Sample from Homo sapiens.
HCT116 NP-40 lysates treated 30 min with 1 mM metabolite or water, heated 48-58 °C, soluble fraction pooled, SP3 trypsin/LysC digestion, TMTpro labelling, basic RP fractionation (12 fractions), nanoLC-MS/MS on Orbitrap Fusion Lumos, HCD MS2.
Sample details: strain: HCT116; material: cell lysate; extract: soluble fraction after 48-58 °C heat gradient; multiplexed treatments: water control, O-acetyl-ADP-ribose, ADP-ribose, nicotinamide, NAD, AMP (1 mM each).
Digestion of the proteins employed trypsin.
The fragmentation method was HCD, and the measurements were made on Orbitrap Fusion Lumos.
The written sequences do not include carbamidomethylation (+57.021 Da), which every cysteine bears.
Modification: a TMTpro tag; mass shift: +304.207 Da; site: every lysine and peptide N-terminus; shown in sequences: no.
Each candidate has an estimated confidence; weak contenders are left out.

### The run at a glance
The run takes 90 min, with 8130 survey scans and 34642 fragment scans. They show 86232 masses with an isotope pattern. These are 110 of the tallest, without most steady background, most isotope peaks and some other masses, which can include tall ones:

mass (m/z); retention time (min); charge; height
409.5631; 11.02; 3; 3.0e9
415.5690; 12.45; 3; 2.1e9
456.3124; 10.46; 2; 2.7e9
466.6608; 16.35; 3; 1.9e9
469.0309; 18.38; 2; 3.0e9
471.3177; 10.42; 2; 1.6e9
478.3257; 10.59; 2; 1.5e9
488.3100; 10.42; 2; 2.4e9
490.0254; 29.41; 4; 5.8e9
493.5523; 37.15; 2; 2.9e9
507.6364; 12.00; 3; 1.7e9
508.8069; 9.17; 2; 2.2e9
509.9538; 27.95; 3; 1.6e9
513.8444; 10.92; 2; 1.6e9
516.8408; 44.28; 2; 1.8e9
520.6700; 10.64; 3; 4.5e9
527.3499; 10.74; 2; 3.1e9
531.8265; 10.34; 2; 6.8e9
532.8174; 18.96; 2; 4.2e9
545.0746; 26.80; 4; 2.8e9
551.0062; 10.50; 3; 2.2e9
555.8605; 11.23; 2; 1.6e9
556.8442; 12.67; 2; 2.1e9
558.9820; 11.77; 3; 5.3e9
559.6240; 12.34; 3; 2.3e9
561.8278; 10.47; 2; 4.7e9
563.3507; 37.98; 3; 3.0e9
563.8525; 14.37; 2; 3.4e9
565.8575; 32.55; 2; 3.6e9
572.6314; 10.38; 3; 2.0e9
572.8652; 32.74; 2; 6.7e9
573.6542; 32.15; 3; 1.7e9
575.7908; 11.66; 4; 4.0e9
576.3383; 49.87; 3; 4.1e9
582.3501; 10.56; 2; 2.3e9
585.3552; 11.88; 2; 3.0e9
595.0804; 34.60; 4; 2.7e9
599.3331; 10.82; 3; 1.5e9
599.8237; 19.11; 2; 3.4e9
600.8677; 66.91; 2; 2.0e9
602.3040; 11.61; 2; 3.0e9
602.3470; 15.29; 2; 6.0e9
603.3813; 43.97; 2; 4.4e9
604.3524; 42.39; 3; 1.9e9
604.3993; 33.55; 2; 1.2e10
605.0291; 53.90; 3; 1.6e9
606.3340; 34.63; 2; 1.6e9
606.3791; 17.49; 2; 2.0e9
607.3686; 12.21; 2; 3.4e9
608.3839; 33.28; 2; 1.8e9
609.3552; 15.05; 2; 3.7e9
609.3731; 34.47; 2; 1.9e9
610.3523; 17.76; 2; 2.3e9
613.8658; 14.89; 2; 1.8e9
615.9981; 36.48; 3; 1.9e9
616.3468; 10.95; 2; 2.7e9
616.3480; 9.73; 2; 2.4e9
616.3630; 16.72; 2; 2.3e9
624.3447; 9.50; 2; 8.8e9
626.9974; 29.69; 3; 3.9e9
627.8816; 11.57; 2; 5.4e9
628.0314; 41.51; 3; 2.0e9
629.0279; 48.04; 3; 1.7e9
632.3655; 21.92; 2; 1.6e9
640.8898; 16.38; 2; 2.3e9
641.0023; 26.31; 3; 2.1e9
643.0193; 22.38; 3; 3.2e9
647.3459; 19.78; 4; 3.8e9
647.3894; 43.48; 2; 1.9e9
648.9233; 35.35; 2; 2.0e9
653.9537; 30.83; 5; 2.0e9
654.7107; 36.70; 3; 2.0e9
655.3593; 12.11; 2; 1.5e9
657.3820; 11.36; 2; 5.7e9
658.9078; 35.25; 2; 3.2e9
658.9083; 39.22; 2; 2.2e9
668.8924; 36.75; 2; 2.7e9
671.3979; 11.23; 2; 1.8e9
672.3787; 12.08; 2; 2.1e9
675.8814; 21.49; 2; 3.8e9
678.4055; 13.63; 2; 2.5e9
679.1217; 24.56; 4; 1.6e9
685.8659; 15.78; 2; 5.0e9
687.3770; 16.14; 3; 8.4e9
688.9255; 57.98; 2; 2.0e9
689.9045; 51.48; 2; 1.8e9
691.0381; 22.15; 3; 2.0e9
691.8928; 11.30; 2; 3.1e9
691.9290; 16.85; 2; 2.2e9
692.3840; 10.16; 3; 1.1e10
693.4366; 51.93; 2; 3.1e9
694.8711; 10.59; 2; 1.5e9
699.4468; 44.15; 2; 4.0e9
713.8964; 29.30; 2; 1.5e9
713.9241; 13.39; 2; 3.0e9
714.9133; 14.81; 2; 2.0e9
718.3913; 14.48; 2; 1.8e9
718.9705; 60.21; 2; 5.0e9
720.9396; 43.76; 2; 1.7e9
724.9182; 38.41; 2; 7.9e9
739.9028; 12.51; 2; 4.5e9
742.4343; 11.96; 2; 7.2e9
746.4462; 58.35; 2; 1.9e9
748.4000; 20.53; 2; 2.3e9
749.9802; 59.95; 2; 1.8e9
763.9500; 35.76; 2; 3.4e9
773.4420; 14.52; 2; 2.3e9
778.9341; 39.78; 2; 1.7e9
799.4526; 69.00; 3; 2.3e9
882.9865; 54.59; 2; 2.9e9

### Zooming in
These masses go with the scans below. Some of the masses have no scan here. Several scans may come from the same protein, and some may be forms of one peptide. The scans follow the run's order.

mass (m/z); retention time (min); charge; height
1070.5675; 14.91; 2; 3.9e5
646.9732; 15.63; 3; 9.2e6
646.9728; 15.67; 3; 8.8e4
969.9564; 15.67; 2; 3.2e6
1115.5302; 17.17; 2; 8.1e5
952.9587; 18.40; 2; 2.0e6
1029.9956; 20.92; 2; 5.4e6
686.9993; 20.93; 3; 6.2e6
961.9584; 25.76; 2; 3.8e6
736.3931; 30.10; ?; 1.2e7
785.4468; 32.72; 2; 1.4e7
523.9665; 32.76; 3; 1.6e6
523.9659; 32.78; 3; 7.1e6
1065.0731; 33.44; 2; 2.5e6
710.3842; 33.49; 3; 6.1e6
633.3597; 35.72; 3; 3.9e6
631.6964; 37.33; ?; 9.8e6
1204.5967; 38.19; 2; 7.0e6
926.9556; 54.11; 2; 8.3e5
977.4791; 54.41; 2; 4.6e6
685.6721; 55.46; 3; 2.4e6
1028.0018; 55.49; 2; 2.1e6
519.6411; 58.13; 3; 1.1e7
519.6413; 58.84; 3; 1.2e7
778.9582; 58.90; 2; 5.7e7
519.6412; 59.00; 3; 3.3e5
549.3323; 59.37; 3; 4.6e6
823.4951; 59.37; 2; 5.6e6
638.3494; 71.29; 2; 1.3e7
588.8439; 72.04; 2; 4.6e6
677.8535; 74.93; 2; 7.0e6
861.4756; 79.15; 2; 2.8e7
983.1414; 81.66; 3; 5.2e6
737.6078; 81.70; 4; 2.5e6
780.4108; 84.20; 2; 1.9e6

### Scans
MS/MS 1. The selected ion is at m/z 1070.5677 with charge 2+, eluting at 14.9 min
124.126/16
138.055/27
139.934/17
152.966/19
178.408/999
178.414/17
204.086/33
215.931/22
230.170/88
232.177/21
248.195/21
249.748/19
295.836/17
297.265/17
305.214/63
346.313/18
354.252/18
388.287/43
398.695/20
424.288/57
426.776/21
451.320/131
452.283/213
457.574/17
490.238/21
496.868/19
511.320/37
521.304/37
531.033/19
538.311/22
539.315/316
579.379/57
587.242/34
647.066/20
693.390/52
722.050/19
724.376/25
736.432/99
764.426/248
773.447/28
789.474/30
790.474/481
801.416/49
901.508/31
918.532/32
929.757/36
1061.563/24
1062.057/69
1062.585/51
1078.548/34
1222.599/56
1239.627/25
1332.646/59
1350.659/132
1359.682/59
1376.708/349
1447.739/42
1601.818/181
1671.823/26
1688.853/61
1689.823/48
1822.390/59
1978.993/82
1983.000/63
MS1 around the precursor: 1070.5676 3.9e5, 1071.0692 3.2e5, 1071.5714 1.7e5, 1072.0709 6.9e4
Ranked matches:
1) FSPGAP[+15.9949]GGSGSQPNQK, moderate
From: Zyxin (ZYX, Q15942), if the peptide is right
Matched peaks: 305.214 whole tag; 424.288 a1+; 451.320 y1+; 452.283 b1+; 511.320 a2+; 521.304 b2-H2O+; 539.315 b2+; 579.379 y2+; 693.390 b4+; 724.376 y12++; 736.432 a5+; 764.426 b5+; 773.447 y4-NH3+; 790.474 y4+; 801.416 y14++; 901.508 y5-NH3+; 918.532 y5+; 1061.563 parent-H2O++; 1062.057 parent-NH3++; 1062.585 y7+; 1078.548 b9+; 1222.599 b11+; 1332.646 b12-H2O+; 1350.659 b12+; 1359.682 y11-NH3+; 1376.708 y11+; 1601.818 y14+; 1688.853 y15+; 1689.823 b15+

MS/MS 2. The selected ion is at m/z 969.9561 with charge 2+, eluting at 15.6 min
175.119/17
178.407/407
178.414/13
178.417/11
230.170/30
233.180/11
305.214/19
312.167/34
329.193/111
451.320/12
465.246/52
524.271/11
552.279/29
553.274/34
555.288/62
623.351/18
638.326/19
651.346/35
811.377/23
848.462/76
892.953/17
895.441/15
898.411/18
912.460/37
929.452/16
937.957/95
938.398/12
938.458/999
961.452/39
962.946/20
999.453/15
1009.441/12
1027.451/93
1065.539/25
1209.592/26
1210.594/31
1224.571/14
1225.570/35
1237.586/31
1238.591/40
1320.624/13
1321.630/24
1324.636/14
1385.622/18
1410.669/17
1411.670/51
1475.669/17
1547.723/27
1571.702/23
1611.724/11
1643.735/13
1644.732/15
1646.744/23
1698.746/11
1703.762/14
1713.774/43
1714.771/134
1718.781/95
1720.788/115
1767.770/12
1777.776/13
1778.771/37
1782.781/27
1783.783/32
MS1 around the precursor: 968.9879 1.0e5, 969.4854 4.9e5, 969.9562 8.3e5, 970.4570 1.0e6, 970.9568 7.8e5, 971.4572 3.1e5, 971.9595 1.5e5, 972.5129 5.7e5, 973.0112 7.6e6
Ranked matches:
1) CSVCSEPIM[+15.9949]PEPGR, very high
From: Zyxin (ZYX, Q15942)
Matched peaks: 175.119 y1+; 305.214 whole tag; 312.167 y3-NH3+; 329.193 y3+; 465.246 b1+; 552.279 b2+; 555.288 y5+; 623.351 a3+; 638.326 y6-CH4SO+; 651.346 b3+; 811.377 b4+; 848.462 y8-CH4SO+; 895.441 y8-NH3+; 898.411 b5+; 912.460 y8+; 937.957 parent-CH4SO++; 999.453 a6+; 1009.441 b6-H2O+; 1027.451 b6+; 1209.592 a8+; 1210.594 a8+ iso1; 1224.571 y11-CH4SO+; 1237.586 b8+; 1238.591 b8+ iso1; 1320.624 b9-CH4SO+; 1410.669 y13-CH4SO+

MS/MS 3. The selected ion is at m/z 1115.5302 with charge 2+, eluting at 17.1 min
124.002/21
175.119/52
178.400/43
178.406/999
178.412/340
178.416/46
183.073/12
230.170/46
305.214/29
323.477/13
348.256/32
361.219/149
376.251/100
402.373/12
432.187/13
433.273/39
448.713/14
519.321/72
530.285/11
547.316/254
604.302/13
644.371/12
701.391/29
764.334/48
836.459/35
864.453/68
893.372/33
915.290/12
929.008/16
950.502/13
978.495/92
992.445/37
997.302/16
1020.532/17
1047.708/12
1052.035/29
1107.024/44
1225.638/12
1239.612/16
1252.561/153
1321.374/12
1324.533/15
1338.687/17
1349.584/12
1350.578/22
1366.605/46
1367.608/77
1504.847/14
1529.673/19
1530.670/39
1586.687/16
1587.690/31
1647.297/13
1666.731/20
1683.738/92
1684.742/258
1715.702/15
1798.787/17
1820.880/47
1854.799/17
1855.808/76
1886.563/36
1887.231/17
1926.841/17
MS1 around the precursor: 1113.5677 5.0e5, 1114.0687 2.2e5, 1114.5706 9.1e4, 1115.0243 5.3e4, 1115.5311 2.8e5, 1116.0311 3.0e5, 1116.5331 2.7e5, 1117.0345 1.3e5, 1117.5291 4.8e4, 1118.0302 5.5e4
Ranked matches:
1) AGNPGYNPYVECQDSVR, very high
From: Lipolysis-stimulated lipoprotein receptor (LSR, Q86X29)
Matched peaks: 175.119 y1+; 305.214 whole tag; 348.256 a1+; 361.219 y3+; 376.251 b1+; 432.187 internal-NPGY; 433.273 b2+; 519.321 a3+; 530.285 b3-NH3+; 547.316 b3+; 604.302 y5+; 644.371 b4+; 701.391 b5+; 764.334 y6+; 836.459 a6+; 864.453 b6+; 893.372 y7+; 950.502 a7+; 978.495 b7+; 992.445 y8+; 1107.024 parent-NH3++; 1252.561 y10+; 1349.584 y11-NH3+; 1366.605 y11+; 1367.608 y11+ iso1; 1529.673 y12+; 1586.687 y13+; 1683.738 y14+; 1854.799 y16+

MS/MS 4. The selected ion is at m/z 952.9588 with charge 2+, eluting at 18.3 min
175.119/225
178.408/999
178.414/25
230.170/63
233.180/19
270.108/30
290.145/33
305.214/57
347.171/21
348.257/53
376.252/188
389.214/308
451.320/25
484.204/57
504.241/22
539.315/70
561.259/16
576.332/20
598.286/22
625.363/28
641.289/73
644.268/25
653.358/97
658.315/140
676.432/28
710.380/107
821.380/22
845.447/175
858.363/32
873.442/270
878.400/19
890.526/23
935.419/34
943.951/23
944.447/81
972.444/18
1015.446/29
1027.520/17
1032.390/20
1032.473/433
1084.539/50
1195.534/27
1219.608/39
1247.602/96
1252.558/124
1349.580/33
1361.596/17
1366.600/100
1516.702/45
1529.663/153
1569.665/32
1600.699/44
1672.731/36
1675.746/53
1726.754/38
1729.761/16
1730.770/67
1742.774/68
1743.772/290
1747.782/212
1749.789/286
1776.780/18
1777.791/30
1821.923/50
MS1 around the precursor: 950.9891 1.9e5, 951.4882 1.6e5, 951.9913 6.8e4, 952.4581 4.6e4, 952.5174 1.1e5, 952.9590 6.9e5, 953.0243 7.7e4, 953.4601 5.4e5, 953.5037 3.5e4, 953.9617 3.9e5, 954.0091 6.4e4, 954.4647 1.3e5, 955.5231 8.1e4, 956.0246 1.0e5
Ranked matches:
1) AYNGYPGGYPGDVDR, very high
From: Lipolysis-stimulated lipoprotein receptor (LSR, Q86X29)
Matched peaks: 175.119 y1+; 270.108 internal-PGD; 290.145 y2+; 305.214 whole tag; 348.257 a1+; 376.252 b1+; 389.214 y3+; 484.204 internal-PGDVD; 504.241 y4+; 539.315 b2+; 561.259 y5+; 625.363 a3+; 641.289 y6-NH3+; 653.358 b3+; 658.315 y6+; 710.380 b4+; 821.380 y7+; 845.447 a5+; 873.442 b5+; 878.400 y8+; 935.419 y9+; 943.951 parent-H2O++; 944.447 parent-NH3++; 1015.446 y10-NH3+; 1027.520 b7+; 1032.473 y10+; 1084.539 b8+; 1195.534 y11+; 1219.608 a9+; 1247.602 b9+; 1252.558 y12+; 1349.580 y13-NH3+; 1366.600 y13+; 1516.702 b12+; 1529.663 y14+

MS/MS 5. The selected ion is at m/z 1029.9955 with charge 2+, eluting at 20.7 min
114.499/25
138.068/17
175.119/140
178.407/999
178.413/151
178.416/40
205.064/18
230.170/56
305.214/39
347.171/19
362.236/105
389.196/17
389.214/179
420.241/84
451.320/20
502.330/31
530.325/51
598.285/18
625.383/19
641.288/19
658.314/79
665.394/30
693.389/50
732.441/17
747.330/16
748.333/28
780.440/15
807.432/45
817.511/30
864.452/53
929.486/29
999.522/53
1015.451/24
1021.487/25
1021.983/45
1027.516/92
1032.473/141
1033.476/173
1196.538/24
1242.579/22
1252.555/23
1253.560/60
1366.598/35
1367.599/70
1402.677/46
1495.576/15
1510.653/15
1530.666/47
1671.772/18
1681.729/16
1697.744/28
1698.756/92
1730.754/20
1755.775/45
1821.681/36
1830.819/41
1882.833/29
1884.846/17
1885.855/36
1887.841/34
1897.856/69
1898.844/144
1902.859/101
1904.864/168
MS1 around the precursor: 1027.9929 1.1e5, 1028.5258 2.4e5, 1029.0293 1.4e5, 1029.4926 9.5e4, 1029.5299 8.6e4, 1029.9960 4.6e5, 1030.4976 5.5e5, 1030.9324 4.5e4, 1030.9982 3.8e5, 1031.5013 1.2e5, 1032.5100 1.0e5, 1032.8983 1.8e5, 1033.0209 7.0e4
Relative to scan 4, this peptide measures about 154.07 Da heavier. Recurring here: scan 4's y1+, y3+, y6+, y10+, y12+ and y13+. Moved by the same mass: scan 4's b1+ to 530.325 (b3+ here), b2+ to 693.389 (b4+ here), b3+ to 807.432 (b5+ here), b4+ to 864.452 (b6+ here), b5+ to 1027.516 (b7+ here).
Ranked matches:
1) GPAYNGYPGGYPGDVDR, very high
From: Lipolysis-stimulated lipoprotein receptor (LSR, Q86X29)
Matched peaks: 175.119 y1+; 305.214 whole tag; 362.236 b1+; 389.214 y3+; 502.330 a3+; 530.325 b3+; 641.288 y6-NH3+; 658.314 y6+; 665.394 a4+; 693.389 b4+; 807.432 b5+; 864.452 b6+; 999.522 a7+; 1015.451 y10-NH3+; 1021.487 parent-NH3++; 1021.983 parent-NH3++ iso1; 1027.516 b7+; 1032.473 y10+; 1033.476 y10+ iso1; 1252.555 y12+; 1366.598 y13+; 1697.744 y16+

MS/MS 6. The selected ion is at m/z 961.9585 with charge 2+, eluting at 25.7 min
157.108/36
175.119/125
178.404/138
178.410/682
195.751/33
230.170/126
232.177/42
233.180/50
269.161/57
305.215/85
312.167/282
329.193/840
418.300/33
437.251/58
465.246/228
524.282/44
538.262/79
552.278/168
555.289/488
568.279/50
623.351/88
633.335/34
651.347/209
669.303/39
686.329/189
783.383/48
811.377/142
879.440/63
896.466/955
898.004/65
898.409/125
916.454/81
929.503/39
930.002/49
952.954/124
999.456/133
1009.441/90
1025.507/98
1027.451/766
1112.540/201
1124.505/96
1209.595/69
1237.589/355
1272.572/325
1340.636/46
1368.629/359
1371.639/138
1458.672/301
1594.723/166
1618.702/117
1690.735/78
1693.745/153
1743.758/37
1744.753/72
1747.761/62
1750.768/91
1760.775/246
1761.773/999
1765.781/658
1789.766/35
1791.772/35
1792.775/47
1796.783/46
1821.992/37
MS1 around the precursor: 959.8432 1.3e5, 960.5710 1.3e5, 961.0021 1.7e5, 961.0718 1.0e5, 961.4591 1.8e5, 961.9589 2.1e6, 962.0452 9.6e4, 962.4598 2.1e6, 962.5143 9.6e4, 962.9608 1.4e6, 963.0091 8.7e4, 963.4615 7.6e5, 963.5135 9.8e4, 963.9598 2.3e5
Compared with scan 2, the neutral mass is about 16.00 Da lighter. Recurring here: that scan's b3+, b4+, b5+, b6+, b8+, y1+, y3+ and y5+. Moved by the same mass: scan 2's y8+ to 896.466.
Ranked matches:
1) CSVCSEPIMPEPGR, very high
From: Zyxin (ZYX, Q15942)
Matched peaks: 157.108 y1-H2O+; 175.119 y1+; 305.215 whole tag; 312.167 y3-NH3+; 329.193 y3+; 437.251 a1+; 465.246 b1+; 524.282 a2+; 538.262 y5-NH3+; 552.278 b2+; 555.289 y5+; 568.279 internal-PIMPE; 623.351 a3+; 633.335 b3-H2O+; 651.347 b3+; 669.303 y6-NH3+; 686.329 y6+; 783.383 a4+; 811.377 b4+; 879.440 y8-NH3+; 896.466 y8+; 898.409 b5+; 952.954 parent-H2O++; 999.456 a6+; 1009.441 b6-H2O+; 1025.507 y9+; 1027.451 b6+; 1112.540 y10+; 1124.505 b7+; 1209.595 a8+; 1237.589 b8+; 1272.572 y11+; 1340.636 a9+; 1368.629 b9+; 1371.639 y12+; 1458.672 y13+; 1594.723 b11+

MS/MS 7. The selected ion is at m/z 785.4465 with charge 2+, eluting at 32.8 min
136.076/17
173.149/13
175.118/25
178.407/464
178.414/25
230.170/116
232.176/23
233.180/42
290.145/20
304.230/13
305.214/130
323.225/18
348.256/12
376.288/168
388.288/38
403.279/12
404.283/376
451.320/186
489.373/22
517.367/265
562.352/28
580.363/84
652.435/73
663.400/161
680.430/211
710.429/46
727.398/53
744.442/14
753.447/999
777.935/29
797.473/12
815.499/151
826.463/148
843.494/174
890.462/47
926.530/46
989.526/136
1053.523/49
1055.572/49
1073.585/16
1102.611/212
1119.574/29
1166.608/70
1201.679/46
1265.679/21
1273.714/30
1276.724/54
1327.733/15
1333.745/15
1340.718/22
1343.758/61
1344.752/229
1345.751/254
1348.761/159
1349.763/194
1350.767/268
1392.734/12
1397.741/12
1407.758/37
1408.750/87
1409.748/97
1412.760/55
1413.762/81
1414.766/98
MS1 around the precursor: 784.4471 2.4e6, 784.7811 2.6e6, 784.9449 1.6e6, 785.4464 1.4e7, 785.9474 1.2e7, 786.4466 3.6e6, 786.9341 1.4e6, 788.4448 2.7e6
Ranked matches:
1) VLYYM[+15.9949]EK, very high
From: Lipolysis-stimulated lipoprotein receptor (LSR, Q86X29)
Matched peaks: 136.076 imm. Y; 305.214 whole tag; 376.288 a1+; 404.283 b1+; 451.320 y1+; 489.373 a2+; 517.367 b2+; 562.352 y2-H2O+; 580.363 y2+; 652.435 a3+; 663.400 y3-CH4SO+; 680.430 b3+; 727.398 y3+; 753.447 parent-CH4SO++; 815.499 a4+; 826.463 y4-CH4SO+; 843.494 b4+; 890.462 y4+; 926.530 b5-CH4SO+; 989.526 y5-CH4SO+; 1053.523 y5+; 1055.572 b6-CH4SO+; 1102.611 y6-CH4SO+; 1119.574 b6+; 1166.608 y6+

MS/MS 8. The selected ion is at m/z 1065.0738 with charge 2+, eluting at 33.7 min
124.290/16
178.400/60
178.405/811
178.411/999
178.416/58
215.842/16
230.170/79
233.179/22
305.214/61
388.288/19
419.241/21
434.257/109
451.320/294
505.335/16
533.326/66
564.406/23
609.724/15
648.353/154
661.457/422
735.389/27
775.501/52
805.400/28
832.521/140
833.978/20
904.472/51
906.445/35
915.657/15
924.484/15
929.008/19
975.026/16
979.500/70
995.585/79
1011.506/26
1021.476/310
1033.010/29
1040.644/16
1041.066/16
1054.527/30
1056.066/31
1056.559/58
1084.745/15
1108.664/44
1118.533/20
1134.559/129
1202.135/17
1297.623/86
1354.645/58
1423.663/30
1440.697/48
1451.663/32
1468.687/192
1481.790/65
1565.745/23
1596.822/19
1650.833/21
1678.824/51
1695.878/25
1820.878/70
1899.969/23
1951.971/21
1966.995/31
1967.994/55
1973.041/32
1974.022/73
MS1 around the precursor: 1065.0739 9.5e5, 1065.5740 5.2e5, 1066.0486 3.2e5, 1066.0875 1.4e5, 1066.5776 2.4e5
Ranked matches:
1) EVDSGNDIYGNPIK, very high
From: Metalloproteinase inhibitor 2 (TIMP2, P16035)
Matched peaks: 305.214 whole tag; 434.257 b1+; 451.320 y1+; 505.335 a2+; 533.326 b2+; 564.406 y2+; 648.353 b3+; 661.457 y3+; 735.389 b4+; 775.501 y4+; 832.521 y5+; 906.445 b6+; 995.585 y6+; 1021.476 b7+; 1056.066 parent-H2O++; 1056.559 parent-NH3++; 1108.664 y7+; 1134.559 b8+; 1297.623 b9+; 1354.645 b10+; 1440.697 a11+; 1451.663 b11-NH3+; 1468.687 b11+; 1481.790 y11+; 1565.745 b12+; 1596.822 y12+; 1650.833 a13+; 1678.824 b13+; 1695.878 y13+

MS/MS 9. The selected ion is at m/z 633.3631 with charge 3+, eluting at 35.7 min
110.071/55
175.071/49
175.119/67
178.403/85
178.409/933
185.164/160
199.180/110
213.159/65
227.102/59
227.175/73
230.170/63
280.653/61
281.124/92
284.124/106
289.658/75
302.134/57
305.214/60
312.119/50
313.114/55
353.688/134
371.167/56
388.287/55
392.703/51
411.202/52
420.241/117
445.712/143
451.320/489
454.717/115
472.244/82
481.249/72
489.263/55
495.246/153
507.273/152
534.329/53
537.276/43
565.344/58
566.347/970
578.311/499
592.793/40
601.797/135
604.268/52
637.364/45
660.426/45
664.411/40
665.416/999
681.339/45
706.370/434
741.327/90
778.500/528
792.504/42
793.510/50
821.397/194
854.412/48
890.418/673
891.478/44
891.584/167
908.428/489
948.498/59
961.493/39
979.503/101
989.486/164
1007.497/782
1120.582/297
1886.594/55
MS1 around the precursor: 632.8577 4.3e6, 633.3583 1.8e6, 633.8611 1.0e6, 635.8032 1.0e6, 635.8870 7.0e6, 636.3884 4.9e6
Ranked matches:
1) DSAQN[+0.9840]SVIIVDK, very high
From: Transferrin receptor protein 1 (TFRC, P02786)
Matched peaks: 185.164 internal-VI-CO; 199.180 internal-II-CO; 213.159 internal-VI; 227.175 internal-II; 284.124 internal-N[+0.9840]SV-H2O; 302.134 internal-N[+0.9840]SV; 305.214 whole tag; 420.241 b1+; 451.320 y1+; 489.263 b2-H2O+; 507.273 b2+; 566.347 y2+; 578.311 b3+; 665.416 y3+; 706.370 b4+; 778.500 y4+; 821.397 b5+; 890.418 b6-H2O+; 891.584 y5+; 908.428 b6+; 979.503 a7+; 989.486 b7-H2O+; 1007.497 b7+; 1120.582 b8+

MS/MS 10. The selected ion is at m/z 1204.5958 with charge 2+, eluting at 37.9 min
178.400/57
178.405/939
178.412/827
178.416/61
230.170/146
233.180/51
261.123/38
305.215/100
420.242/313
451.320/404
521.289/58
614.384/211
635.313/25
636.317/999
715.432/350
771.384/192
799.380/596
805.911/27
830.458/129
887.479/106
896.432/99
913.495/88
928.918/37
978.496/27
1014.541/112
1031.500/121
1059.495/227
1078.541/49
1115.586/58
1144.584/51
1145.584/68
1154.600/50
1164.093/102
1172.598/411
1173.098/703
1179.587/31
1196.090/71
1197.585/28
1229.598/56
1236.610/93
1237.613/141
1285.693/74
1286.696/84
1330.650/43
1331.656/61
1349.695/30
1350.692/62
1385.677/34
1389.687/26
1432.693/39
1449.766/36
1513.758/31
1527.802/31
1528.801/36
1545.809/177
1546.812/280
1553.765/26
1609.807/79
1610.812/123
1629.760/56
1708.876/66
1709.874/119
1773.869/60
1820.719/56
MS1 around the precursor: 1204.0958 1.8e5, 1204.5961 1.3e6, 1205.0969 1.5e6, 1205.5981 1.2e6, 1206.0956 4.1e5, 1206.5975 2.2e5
Ranked matches:
1) DTDYPYLGTTM[+15.9949]DTYK, very high
From: Transferrin receptor protein 1 (TFRC, P02786)
Matched peaks: 261.123 internal-YP; 305.215 whole tag; 420.242 b1+; 451.320 y1+; 521.289 b2+; 614.384 y2+; 636.317 b3+; 715.432 y3+; 771.384 a4+; 799.380 b4+; 830.458 y4+; 896.432 b5+; 913.495 y5-CH4SO+; 1014.541 y6-CH4SO+; 1031.500 a6+; 1059.495 b6+; 1078.541 y6+; 1115.586 y7-CH4SO+; 1172.598 parent-CH4SO++; 1173.098 parent-CH4SO++ iso1; 1179.587 y7+; 1196.090 parent-NH3++; 1229.598 b8+; 1236.610 y8+; 1237.613 y8+ iso1; 1285.693 y9-CH4SO+; 1286.696 y9-CH4SO+ iso1; 1330.650 b9+; 1331.656 b9+ iso1; 1349.695 y9+; 1545.809 y11-CH4SO+; 1546.812 y11-CH4SO+ iso1; 1609.807 y11+; 1610.812 y11+ iso1; 1629.760 b12-CH4SO+; 1708.876 y12-CH4SO+; 1709.874 y12-CH4SO+ iso1

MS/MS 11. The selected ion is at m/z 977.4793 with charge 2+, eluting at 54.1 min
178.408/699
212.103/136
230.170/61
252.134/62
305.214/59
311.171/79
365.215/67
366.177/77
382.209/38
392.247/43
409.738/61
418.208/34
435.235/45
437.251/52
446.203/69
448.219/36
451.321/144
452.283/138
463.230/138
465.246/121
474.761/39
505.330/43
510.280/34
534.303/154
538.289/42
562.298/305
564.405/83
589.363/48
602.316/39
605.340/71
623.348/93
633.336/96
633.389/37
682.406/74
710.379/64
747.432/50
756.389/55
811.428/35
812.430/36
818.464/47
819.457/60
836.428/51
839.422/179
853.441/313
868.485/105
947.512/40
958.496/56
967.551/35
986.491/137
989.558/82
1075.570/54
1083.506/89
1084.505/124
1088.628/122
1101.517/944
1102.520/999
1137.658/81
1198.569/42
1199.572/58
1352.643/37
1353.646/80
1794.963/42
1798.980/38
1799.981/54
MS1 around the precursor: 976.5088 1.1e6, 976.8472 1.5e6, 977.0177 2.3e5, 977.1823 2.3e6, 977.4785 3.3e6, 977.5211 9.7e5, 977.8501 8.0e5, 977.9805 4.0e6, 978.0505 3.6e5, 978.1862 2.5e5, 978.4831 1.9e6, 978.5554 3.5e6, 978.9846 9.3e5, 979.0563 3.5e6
Ranked matches:
1) FGNSEFDPPGPNVATT, very high
From: Eukaryotic translation initiation factor 3 subunit G (EIF3G, O75821)
Matched peaks: 252.134 internal-PPG; 305.214 whole tag; 311.171 internal-PNV; 366.177 internal-PGPN; 382.209 internal-PNVA; 452.283 b1+; 463.230 internal-PPGPN; 465.246 internal-PGPNV; 562.298 internal-PPGPNV; 602.316 y6+; 605.340 b3-H2O+; 623.348 b3+; 710.379 b4+; 756.389 y8+; 811.428 a5+; 812.430 a5+ iso1; 839.422 b5+; 853.441 y9+; 958.496 a6+; 986.491 b6+; 1083.506 b7-H2O+; 1101.517 b7+; 1102.520 b7+ iso1; 1198.569 b8+; 1199.572 b8+ iso1; 1352.643 b10+

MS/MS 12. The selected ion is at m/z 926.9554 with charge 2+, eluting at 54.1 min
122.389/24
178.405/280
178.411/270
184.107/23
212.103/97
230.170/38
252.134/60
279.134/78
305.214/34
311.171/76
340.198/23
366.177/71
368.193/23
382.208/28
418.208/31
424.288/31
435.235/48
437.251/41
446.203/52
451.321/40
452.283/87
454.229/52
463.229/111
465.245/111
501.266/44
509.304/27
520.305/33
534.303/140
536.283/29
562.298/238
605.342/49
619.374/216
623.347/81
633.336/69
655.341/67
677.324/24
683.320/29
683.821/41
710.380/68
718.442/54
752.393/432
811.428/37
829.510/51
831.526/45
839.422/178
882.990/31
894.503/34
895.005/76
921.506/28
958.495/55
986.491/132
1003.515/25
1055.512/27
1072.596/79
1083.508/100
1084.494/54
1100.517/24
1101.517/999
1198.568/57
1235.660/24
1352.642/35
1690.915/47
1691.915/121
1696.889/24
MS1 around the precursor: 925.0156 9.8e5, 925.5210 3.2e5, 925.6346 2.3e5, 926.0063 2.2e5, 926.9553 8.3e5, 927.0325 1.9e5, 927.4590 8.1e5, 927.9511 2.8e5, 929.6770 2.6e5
Against scan 11, this peptide measures about 101.05 Da lighter. The peaks in common include scan 11's b1+, b3+, b4+, b5+, b6+, b7+, b8+ and b10+. Moved by the same mass: that scan's y6+ to 501.266 (y5+ here), y8+ to 655.341 (y7+ here), y9+ to 752.393 (y8+ here).
Ranked matches:
1) FGNSEFDPPGPNVAT, very high
From: Eukaryotic translation initiation factor 3 subunit G (EIF3G, O75821)
Matched peaks: 184.107 internal-PN-CO; 212.103 internal-PN; 252.134 internal-PPG; 305.214 whole tag; 311.171 internal-PNV; 366.177 internal-PGPN; 368.193 internal-GPNV; 382.208 internal-PNVA; 424.288 a1+; 452.283 b1+; 463.229 internal-PPGPN; 465.245 internal-PGPNV; 501.266 y5+; 509.304 b2+; 536.283 internal-PGPNVA; 562.298 internal-PPGPNV; 605.342 b3-H2O+; 623.347 b3+; 655.341 y7+; 710.380 b4+; 752.393 y8+; 811.428 a5+; 839.422 b5+; 958.495 a6+; 986.491 b6+; 1083.508 b7-H2O+; 1084.494 b7-NH3+; 1101.517 b7+; 1198.568 b8+; 1352.642 b10+

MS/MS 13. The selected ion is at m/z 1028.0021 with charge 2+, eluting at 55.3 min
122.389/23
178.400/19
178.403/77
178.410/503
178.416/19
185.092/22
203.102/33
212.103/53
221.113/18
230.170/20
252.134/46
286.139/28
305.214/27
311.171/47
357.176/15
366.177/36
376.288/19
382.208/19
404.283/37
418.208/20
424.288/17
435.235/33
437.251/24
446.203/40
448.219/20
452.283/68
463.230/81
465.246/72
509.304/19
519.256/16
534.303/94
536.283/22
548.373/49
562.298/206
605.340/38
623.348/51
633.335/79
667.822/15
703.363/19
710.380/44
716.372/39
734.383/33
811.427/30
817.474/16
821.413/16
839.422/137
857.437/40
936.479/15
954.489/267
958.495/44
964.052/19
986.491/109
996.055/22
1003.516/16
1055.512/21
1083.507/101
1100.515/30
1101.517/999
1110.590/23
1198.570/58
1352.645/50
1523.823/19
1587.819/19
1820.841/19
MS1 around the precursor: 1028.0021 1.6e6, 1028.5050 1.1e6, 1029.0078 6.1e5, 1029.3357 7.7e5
Against scan 11, the neutral mass is about 101.05 Da heavier. The peaks in common include that scan's b1+, b3+, b4+, b5+, b6+, b7+, b8+ and b10+. Shifted by that mass: scan 11's y6+ to 703.363 (y7+ here), y8+ to 857.437 (y9+ here), y9+ to 954.489 (y10+ here).
Ranked matches:
1) FGNSEFDPPGPNVATTT, very high
From: Eukaryotic translation initiation factor 3 subunit G (EIF3G, O75821)
Matched peaks: 203.102 y2-H2O+; 212.103 internal-PN; 221.113 y2+; 252.134 internal-PPG; 305.214 whole tag; 311.171 internal-PNV; 366.177 internal-PGPN; 382.208 internal-PNVA; 424.288 a1+; 452.283 b1+; 463.230 internal-PPGPN; 465.246 internal-PGPNV; 509.304 b2+; 536.283 internal-PGPNVA; 562.298 internal-PPGPNV; 605.340 b3-H2O+; 623.348 b3+; 703.363 y7+; 710.380 b4+; 811.427 a5+; 821.413 b5-H2O+; 839.422 b5+; 857.437 y9+; 936.479 y10-H2O+; 954.489 y10+; 958.495 a6+; 986.491 b6+; 1083.507 b7-H2O+; 1101.517 b7+; 1198.570 b8+; 1352.645 b10+

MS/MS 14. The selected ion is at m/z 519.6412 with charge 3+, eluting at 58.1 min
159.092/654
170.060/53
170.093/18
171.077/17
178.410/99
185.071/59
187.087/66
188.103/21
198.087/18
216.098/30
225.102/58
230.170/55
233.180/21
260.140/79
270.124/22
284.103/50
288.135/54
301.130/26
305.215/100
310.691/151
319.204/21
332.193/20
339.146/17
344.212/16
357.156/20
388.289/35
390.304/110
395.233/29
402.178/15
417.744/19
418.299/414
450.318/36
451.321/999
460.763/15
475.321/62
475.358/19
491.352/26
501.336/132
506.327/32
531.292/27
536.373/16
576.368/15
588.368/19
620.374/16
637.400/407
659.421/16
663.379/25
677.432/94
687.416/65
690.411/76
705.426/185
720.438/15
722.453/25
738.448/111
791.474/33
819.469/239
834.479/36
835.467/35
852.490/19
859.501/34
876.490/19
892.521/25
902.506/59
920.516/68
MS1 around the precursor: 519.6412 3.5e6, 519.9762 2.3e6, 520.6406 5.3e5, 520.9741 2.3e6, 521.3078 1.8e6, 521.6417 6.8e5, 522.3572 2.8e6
Ranked matches:
1) ITWNTWK, very high
From: NIF3-like protein 1 (NIF3L1, Q9GZT8)
Matched peaks: 159.092 imm. W; 188.103 internal-NT-CO; 198.087 internal-NT-H2O; 216.098 internal-NT; 260.140 internal-TW-CO; 270.124 internal-TW-H2O; 288.135 internal-TW; 301.130 internal-WN; 305.215 whole tag; 310.691 y2-NH3++; 319.204 y2++; 390.304 a1+; 402.178 internal-TWN; 417.744 y4-H2O++; 418.299 b1+; 451.321 y1+; 491.352 a2+; 501.336 b2-H2O+; 620.374 y2-NH3+; 637.400 y2+; 677.432 a3+; 687.416 b3-H2O+; 705.426 b3+; 720.438 y3-H2O+; 738.448 y3+; 791.474 a4+; 819.469 b4+; 834.479 y4-H2O+; 835.467 y4-NH3+; 852.490 y4+; 892.521 a5+; 902.506 b5-H2O+; 920.516 b5+

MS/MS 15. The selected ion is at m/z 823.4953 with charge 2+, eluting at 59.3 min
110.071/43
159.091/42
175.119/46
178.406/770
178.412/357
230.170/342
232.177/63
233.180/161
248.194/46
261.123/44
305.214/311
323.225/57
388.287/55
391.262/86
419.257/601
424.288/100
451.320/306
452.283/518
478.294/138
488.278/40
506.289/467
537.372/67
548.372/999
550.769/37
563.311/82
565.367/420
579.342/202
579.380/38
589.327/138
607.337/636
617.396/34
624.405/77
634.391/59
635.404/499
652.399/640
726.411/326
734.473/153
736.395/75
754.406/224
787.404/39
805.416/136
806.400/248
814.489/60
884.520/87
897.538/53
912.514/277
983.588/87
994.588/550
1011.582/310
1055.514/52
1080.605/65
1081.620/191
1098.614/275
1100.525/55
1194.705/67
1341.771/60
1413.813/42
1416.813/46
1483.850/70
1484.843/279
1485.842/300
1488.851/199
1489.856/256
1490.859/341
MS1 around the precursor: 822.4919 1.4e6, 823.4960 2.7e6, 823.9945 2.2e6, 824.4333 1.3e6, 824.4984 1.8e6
Ranked matches:
1) FLSPYVSPK, very high
From: Transferrin receptor protein 1 (TFRC, P02786)
Matched peaks: 261.123 internal-PY; 305.214 whole tag; 424.288 a1+; 451.320 y1+; 452.283 b1+; 537.372 a2+; 548.372 y2+; 565.367 b2+; 617.396 y3-H2O+; 624.405 a3+; 634.391 b3-H2O+; 635.404 y3+; 652.399 b3+; 734.473 y4+; 814.489 parent-H2O++; 884.520 a5+; 897.538 y5+; 912.514 b5+; 983.588 a6+; 994.588 y6+; 1011.582 b6+; 1080.605 b7-H2O+; 1081.620 y7+; 1098.614 b7+; 1194.705 y8+

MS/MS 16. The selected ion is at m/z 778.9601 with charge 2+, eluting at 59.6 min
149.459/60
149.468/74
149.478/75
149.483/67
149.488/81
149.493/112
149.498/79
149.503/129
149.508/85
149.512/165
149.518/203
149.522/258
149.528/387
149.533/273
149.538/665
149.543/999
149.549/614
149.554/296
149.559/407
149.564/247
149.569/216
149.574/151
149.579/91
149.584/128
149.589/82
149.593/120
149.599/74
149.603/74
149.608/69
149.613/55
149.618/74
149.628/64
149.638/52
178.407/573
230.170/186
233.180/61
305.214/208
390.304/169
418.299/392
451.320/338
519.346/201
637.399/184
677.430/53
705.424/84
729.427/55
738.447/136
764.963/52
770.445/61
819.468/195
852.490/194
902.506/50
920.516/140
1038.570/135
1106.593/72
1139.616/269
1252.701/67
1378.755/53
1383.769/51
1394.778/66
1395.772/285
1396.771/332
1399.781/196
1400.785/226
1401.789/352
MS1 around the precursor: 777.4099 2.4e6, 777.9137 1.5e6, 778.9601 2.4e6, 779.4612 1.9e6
The same neutral mass as scan 14, in a different charge state, but 2 min later. The peaks in common include that scan's b1+, b3+, b4+, b5+, y1+, y2+, y3+ and y4+.
Ranked matches:
1) ITWNTWK, very high
From: NIF3-like protein 1 (NIF3L1, Q9GZT8)
Matched peaks: 305.214 whole tag; 390.304 a1+; 418.299 b1+; 451.320 y1+; 519.346 b2+; 637.399 y2+; 677.430 a3+; 705.424 b3+; 738.447 y3+; 770.445 parent-NH3++; 819.468 b4+; 852.490 y4+; 902.506 b5-H2O+; 920.516 b5+; 1038.570 y5+; 1106.593 b6+; 1139.616 y6+

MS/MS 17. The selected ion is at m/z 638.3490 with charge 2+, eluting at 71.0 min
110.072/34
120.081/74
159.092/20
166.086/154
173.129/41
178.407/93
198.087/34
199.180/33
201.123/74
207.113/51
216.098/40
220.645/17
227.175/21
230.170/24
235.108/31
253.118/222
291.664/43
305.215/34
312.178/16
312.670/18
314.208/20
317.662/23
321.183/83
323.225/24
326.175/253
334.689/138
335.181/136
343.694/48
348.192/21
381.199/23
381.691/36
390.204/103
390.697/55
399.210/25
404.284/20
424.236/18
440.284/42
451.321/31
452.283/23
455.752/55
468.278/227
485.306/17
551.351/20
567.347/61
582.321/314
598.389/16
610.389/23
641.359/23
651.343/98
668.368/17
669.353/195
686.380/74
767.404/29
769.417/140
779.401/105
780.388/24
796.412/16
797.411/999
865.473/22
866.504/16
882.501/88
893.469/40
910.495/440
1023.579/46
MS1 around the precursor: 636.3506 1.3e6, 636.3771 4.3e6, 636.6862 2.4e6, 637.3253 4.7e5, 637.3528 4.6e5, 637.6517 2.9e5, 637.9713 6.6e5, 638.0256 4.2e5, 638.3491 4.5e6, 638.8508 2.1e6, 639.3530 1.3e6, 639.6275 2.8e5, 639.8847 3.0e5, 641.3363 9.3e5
Ranked matches:
1) YNSQLLSF, very high
From: Transferrin receptor protein 1 (TFRC, P02786)
Matched peaks: 120.081 imm. F; 166.086 y1+; 173.129 internal-LS-CO; 198.087 internal-SQ-H2O; 199.180 internal-LL-CO; 201.123 internal-LS; 216.098 internal-SQ; 227.175 internal-LL; 235.108 y2-H2O+; 253.118 y2+; 305.215 whole tag; 314.208 internal-LLS; 348.192 y3-H2O+; 440.284 a1+; 468.278 b1+; 582.321 b2+; 641.359 a3+; 651.343 b3-H2O+; 669.353 b3+; 769.417 a4+; 779.401 b4-H2O+; 780.388 b4-NH3+; 797.411 b4+; 882.501 a5+; 893.469 b5-NH3+; 910.495 b5+; 1023.579 b6+

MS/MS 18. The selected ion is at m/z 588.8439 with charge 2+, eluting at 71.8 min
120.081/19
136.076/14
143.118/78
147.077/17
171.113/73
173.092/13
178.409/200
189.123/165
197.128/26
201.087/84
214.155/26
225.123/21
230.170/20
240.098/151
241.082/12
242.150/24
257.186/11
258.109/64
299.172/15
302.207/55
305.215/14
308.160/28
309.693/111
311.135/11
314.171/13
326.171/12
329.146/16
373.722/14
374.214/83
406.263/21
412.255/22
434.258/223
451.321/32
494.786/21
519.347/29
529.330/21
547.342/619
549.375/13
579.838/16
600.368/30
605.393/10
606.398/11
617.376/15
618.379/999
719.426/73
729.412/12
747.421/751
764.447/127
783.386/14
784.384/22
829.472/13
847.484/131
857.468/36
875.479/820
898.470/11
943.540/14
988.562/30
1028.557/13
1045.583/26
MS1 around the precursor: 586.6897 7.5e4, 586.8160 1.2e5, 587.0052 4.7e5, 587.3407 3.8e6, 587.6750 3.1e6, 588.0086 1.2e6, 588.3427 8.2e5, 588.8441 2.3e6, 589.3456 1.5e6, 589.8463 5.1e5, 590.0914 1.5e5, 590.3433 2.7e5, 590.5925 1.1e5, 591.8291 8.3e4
Ranked matches:
1) ELAEQLGL, very high
From: Eukaryotic translation initiation factor 3 subunit G (EIF3G, O75821)
Matched peaks: 171.113 y2-H2O+; 173.092 internal-AE-CO; 189.123 y2+; 201.087 internal-AE; 214.155 internal-QL-CO; 240.098 internal-EQ-H2O; 242.150 internal-QL; 258.109 internal-EQ; 299.172 internal-QLG; 302.207 y3+; 305.215 whole tag; 311.135 internal-AEQ-H2O; 314.171 internal-LAE; 329.146 internal-AEQ; 406.263 a1+; 412.255 y4-H2O+; 434.258 b1+; 519.347 a2+; 529.330 b2-H2O+; 547.342 b2+; 579.838 parent-H2O++; 600.368 b3-H2O+; 618.379 b3+; 719.426 a4+; 729.412 b4-H2O+; 747.421 b4+; 847.484 a5+; 857.468 b5-H2O+; 875.479 b5+; 988.562 b6+; 1028.557 b7-NH3+; 1045.583 b7+

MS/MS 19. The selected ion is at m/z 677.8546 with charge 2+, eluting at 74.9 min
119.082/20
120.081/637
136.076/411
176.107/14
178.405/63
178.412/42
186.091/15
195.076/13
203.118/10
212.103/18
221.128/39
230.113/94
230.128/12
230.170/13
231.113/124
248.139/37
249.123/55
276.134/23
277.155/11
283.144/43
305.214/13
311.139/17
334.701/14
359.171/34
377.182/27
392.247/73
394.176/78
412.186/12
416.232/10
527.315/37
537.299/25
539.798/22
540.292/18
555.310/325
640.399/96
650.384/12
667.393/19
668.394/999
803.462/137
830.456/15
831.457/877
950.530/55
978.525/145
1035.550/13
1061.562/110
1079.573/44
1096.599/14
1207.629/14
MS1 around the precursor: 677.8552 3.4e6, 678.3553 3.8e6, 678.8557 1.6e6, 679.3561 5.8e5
Ranked matches: unassigned

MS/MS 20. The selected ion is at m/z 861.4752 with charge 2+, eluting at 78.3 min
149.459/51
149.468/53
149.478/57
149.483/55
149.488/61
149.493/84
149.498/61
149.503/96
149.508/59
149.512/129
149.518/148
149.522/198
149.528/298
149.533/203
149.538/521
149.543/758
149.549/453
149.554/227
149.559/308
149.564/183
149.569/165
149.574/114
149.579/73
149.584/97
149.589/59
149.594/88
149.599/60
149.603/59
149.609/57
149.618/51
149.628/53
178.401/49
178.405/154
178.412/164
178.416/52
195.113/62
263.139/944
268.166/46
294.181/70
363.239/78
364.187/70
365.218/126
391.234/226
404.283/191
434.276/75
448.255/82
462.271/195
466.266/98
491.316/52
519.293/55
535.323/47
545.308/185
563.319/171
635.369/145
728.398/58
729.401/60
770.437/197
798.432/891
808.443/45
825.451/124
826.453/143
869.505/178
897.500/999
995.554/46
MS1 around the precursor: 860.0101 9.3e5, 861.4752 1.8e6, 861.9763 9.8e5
Ranked matches:
1) VSSGYVPPPVATPF, very high
From: Zyxin (ZYX, Q15942)
Matched peaks: 263.139 y2+; 268.166 internal-PVA; 294.181 internal-VPP; 364.187 y3+; 365.218 internal-PPVA; 391.234 internal-VPPP; 404.283 b1+; 462.271 internal-PPPVA; 466.266 internal-PPVAT; 491.316 b2+; 563.319 internal-PPPVAT; 635.369 b4+; 728.398 y7+; 770.437 a5+; 798.432 b5+; 825.451 y8+; 869.505 a6+; 897.500 b6+

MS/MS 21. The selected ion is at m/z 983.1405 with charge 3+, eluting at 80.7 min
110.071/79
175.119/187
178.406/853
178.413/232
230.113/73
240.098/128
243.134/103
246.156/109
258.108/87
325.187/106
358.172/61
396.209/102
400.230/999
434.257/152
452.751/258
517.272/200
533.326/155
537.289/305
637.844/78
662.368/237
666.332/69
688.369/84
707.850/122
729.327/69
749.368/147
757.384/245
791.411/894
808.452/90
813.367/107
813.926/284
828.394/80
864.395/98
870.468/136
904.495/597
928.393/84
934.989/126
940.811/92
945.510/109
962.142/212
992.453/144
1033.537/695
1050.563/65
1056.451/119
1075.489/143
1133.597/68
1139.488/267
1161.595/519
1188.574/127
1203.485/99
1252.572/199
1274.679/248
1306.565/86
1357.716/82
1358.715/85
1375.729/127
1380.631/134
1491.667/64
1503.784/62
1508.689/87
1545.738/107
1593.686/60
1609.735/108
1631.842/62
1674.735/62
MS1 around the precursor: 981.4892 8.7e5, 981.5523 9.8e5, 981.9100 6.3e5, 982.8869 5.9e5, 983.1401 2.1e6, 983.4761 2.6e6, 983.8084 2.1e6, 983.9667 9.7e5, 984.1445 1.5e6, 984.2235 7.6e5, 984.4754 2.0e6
Ranked matches:
1) EVEELEQLTQQLM[+15.9949]QDM[+15.9949]EHPQR, very high
From: Zyxin (ZYX, Q15942)
Matched peaks: 110.071 imm. H; 175.119 y1+; 230.113 internal-TQ; 240.098 internal-EQ-H2O; 243.134 internal-EL; 258.108 internal-EQ; 358.172 internal-TQQ; 400.230 y3+; 434.257 b1+; 533.326 b2+; 537.289 y4+; 662.368 b3+; 666.332 y5+; 749.368 y6-CH4SO+; 791.411 b4+; 813.367 y6+; 864.395 y7-CH4SO+; 904.495 b5+; 928.393 y7+; 992.453 y8-CH4SO+; 1033.537 b6+; 1056.451 y8+; 1133.597 a7+; 1139.488 y9-CH4SO+; 1161.595 b7+; 1203.485 y9+; 1252.572 y10-CH4SO+; 1274.679 b8+; 1357.716 b9-H2O+; 1358.715 b9-H2O+ iso1; 1375.729 b9+; 1380.631 y11-CH4SO+; 1503.784 b10+; 1508.689 y12-CH4SO+; 1609.735 y13-CH4SO+; 1631.842 b11+

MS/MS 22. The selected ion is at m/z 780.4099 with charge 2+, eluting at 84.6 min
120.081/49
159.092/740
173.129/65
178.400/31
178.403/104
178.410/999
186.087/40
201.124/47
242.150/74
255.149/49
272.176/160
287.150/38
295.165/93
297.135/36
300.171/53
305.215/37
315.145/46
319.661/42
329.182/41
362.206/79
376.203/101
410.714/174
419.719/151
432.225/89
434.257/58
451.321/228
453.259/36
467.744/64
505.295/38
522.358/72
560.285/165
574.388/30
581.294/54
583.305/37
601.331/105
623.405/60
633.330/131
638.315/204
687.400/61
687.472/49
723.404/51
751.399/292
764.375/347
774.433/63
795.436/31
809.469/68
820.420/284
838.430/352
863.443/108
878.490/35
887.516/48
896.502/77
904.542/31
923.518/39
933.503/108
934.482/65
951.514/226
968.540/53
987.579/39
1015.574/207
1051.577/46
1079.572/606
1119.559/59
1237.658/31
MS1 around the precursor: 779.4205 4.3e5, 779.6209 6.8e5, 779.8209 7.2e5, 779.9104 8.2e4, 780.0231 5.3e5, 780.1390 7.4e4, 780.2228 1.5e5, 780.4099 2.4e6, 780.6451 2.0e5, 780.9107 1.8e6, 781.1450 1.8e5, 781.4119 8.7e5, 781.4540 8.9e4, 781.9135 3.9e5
Ranked matches:
1) EM[+15.9949]GLSLQWLY, very high
From: Transferrin receptor protein 1 (TFRC, P02786)
Matched peaks: 159.092 imm. W; 295.165 y2+; 305.215 whole tag; 329.182 internal-SLQ; 434.257 b1+; 581.294 b2+; 638.315 b3+; 687.400 b4-CH4SO+; 723.404 a4+; 751.399 b4+; 774.433 b5-CH4SO+; 820.420 b5-H2O+; 838.430 b5+; 887.516 b6-CH4SO+; 923.518 a6+; 933.503 b6-H2O+; 951.514 b6+; 1015.574 b7-CH4SO+; 1051.577 a7+; 1079.572 b7+

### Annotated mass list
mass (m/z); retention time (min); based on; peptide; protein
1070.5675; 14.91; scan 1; FSPGAP[+15.9949]GGSGSQPNQK (uncertain); ZYX, if the peptide is right
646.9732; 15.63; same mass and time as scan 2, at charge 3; CSVCSEPIM[+15.9949]PEPGR; ZYX
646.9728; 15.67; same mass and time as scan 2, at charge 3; CSVCSEPIM[+15.9949]PEPGR; ZYX
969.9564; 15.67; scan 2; CSVCSEPIM[+15.9949]PEPGR; ZYX
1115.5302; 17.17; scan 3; AGNPGYNPYVECQDSVR; LSR
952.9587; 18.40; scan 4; AYNGYPGGYPGDVDR; LSR
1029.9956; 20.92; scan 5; GPAYNGYPGGYPGDVDR; LSR
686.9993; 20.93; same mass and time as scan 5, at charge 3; GPAYNGYPGGYPGDVDR; LSR
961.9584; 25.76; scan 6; CSVCSEPIMPEPGR; ZYX
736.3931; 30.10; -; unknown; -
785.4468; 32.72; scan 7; VLYYM[+15.9949]EK; LSR
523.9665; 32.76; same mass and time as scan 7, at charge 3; VLYYM[+15.9949]EK; LSR
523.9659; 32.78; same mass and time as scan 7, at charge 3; VLYYM[+15.9949]EK; LSR
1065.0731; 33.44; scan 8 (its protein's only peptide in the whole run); EVDSGNDIYGNPIK; TIMP2 (rests on one peptide)
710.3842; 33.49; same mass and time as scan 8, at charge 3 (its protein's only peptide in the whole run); EVDSGNDIYGNPIK; TIMP2 (rests on one peptide)
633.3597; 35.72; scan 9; DSAQN[+0.9840]SVIIVDK; TFRC
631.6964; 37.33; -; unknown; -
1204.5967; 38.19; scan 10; DTDYPYLGTTM[+15.9949]DTYK; TFRC
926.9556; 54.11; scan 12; FGNSEFDPPGPNVAT; EIF3G
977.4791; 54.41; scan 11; FGNSEFDPPGPNVATT; EIF3G
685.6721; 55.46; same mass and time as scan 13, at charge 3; FGNSEFDPPGPNVATTT; EIF3G
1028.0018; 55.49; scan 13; FGNSEFDPPGPNVATTT; EIF3G
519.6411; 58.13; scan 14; ITWNTWK; NIF3L1
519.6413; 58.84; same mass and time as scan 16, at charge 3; ITWNTWK; NIF3L1
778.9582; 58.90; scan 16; ITWNTWK; NIF3L1
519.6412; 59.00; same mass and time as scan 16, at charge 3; ITWNTWK; NIF3L1
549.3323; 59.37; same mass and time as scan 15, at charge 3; FLSPYVSPK; TFRC
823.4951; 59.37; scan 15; FLSPYVSPK; TFRC
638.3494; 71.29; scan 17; YNSQLLSF; TFRC
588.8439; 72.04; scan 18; ELAEQLGL; EIF3G
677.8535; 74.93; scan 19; unknown; -
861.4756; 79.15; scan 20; VSSGYVPPPVATPF; ZYX
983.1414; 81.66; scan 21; EVEELEQLTQQLM[+15.9949]QDM[+15.9949]EHPQR; ZYX
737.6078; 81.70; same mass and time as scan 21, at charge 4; EVEELEQLTQQLM[+15.9949]QDM[+15.9949]EHPQR; ZYX
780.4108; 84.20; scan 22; EM[+15.9949]GLSLQWLY; TFRC

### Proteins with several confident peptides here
- Scans 2, 6, 20 and 21: 3 peptides of Zyxin (ZYX, Q15942). These scans cover residues 168-181, 355-375 and 504-517 of its 572 residues. Scan 1 may belong here too.
- Scans 3, 4, 5 and 7: 4 peptides of Lipolysis-stimulated lipoprotein receptor (LSR, Q86X29). These scans cover residues 155-171, 346-362 and 404-410 of its 649 residues.
- Scans 9, 10, 15, 17 and 22: 5 peptides of Transferrin receptor protein 1 (TFRC, P02786). These scans cover residues 194-205, 560-574, 614-621, 634-643 and 685-693 of its 760 residues.
- Scans 11, 12, 13 and 18: 4 peptides of Eukaryotic translation initiation factor 3 subunit G (EIF3G, O75821). These scans cover residues 105-121 and 181-188 of its 320 residues.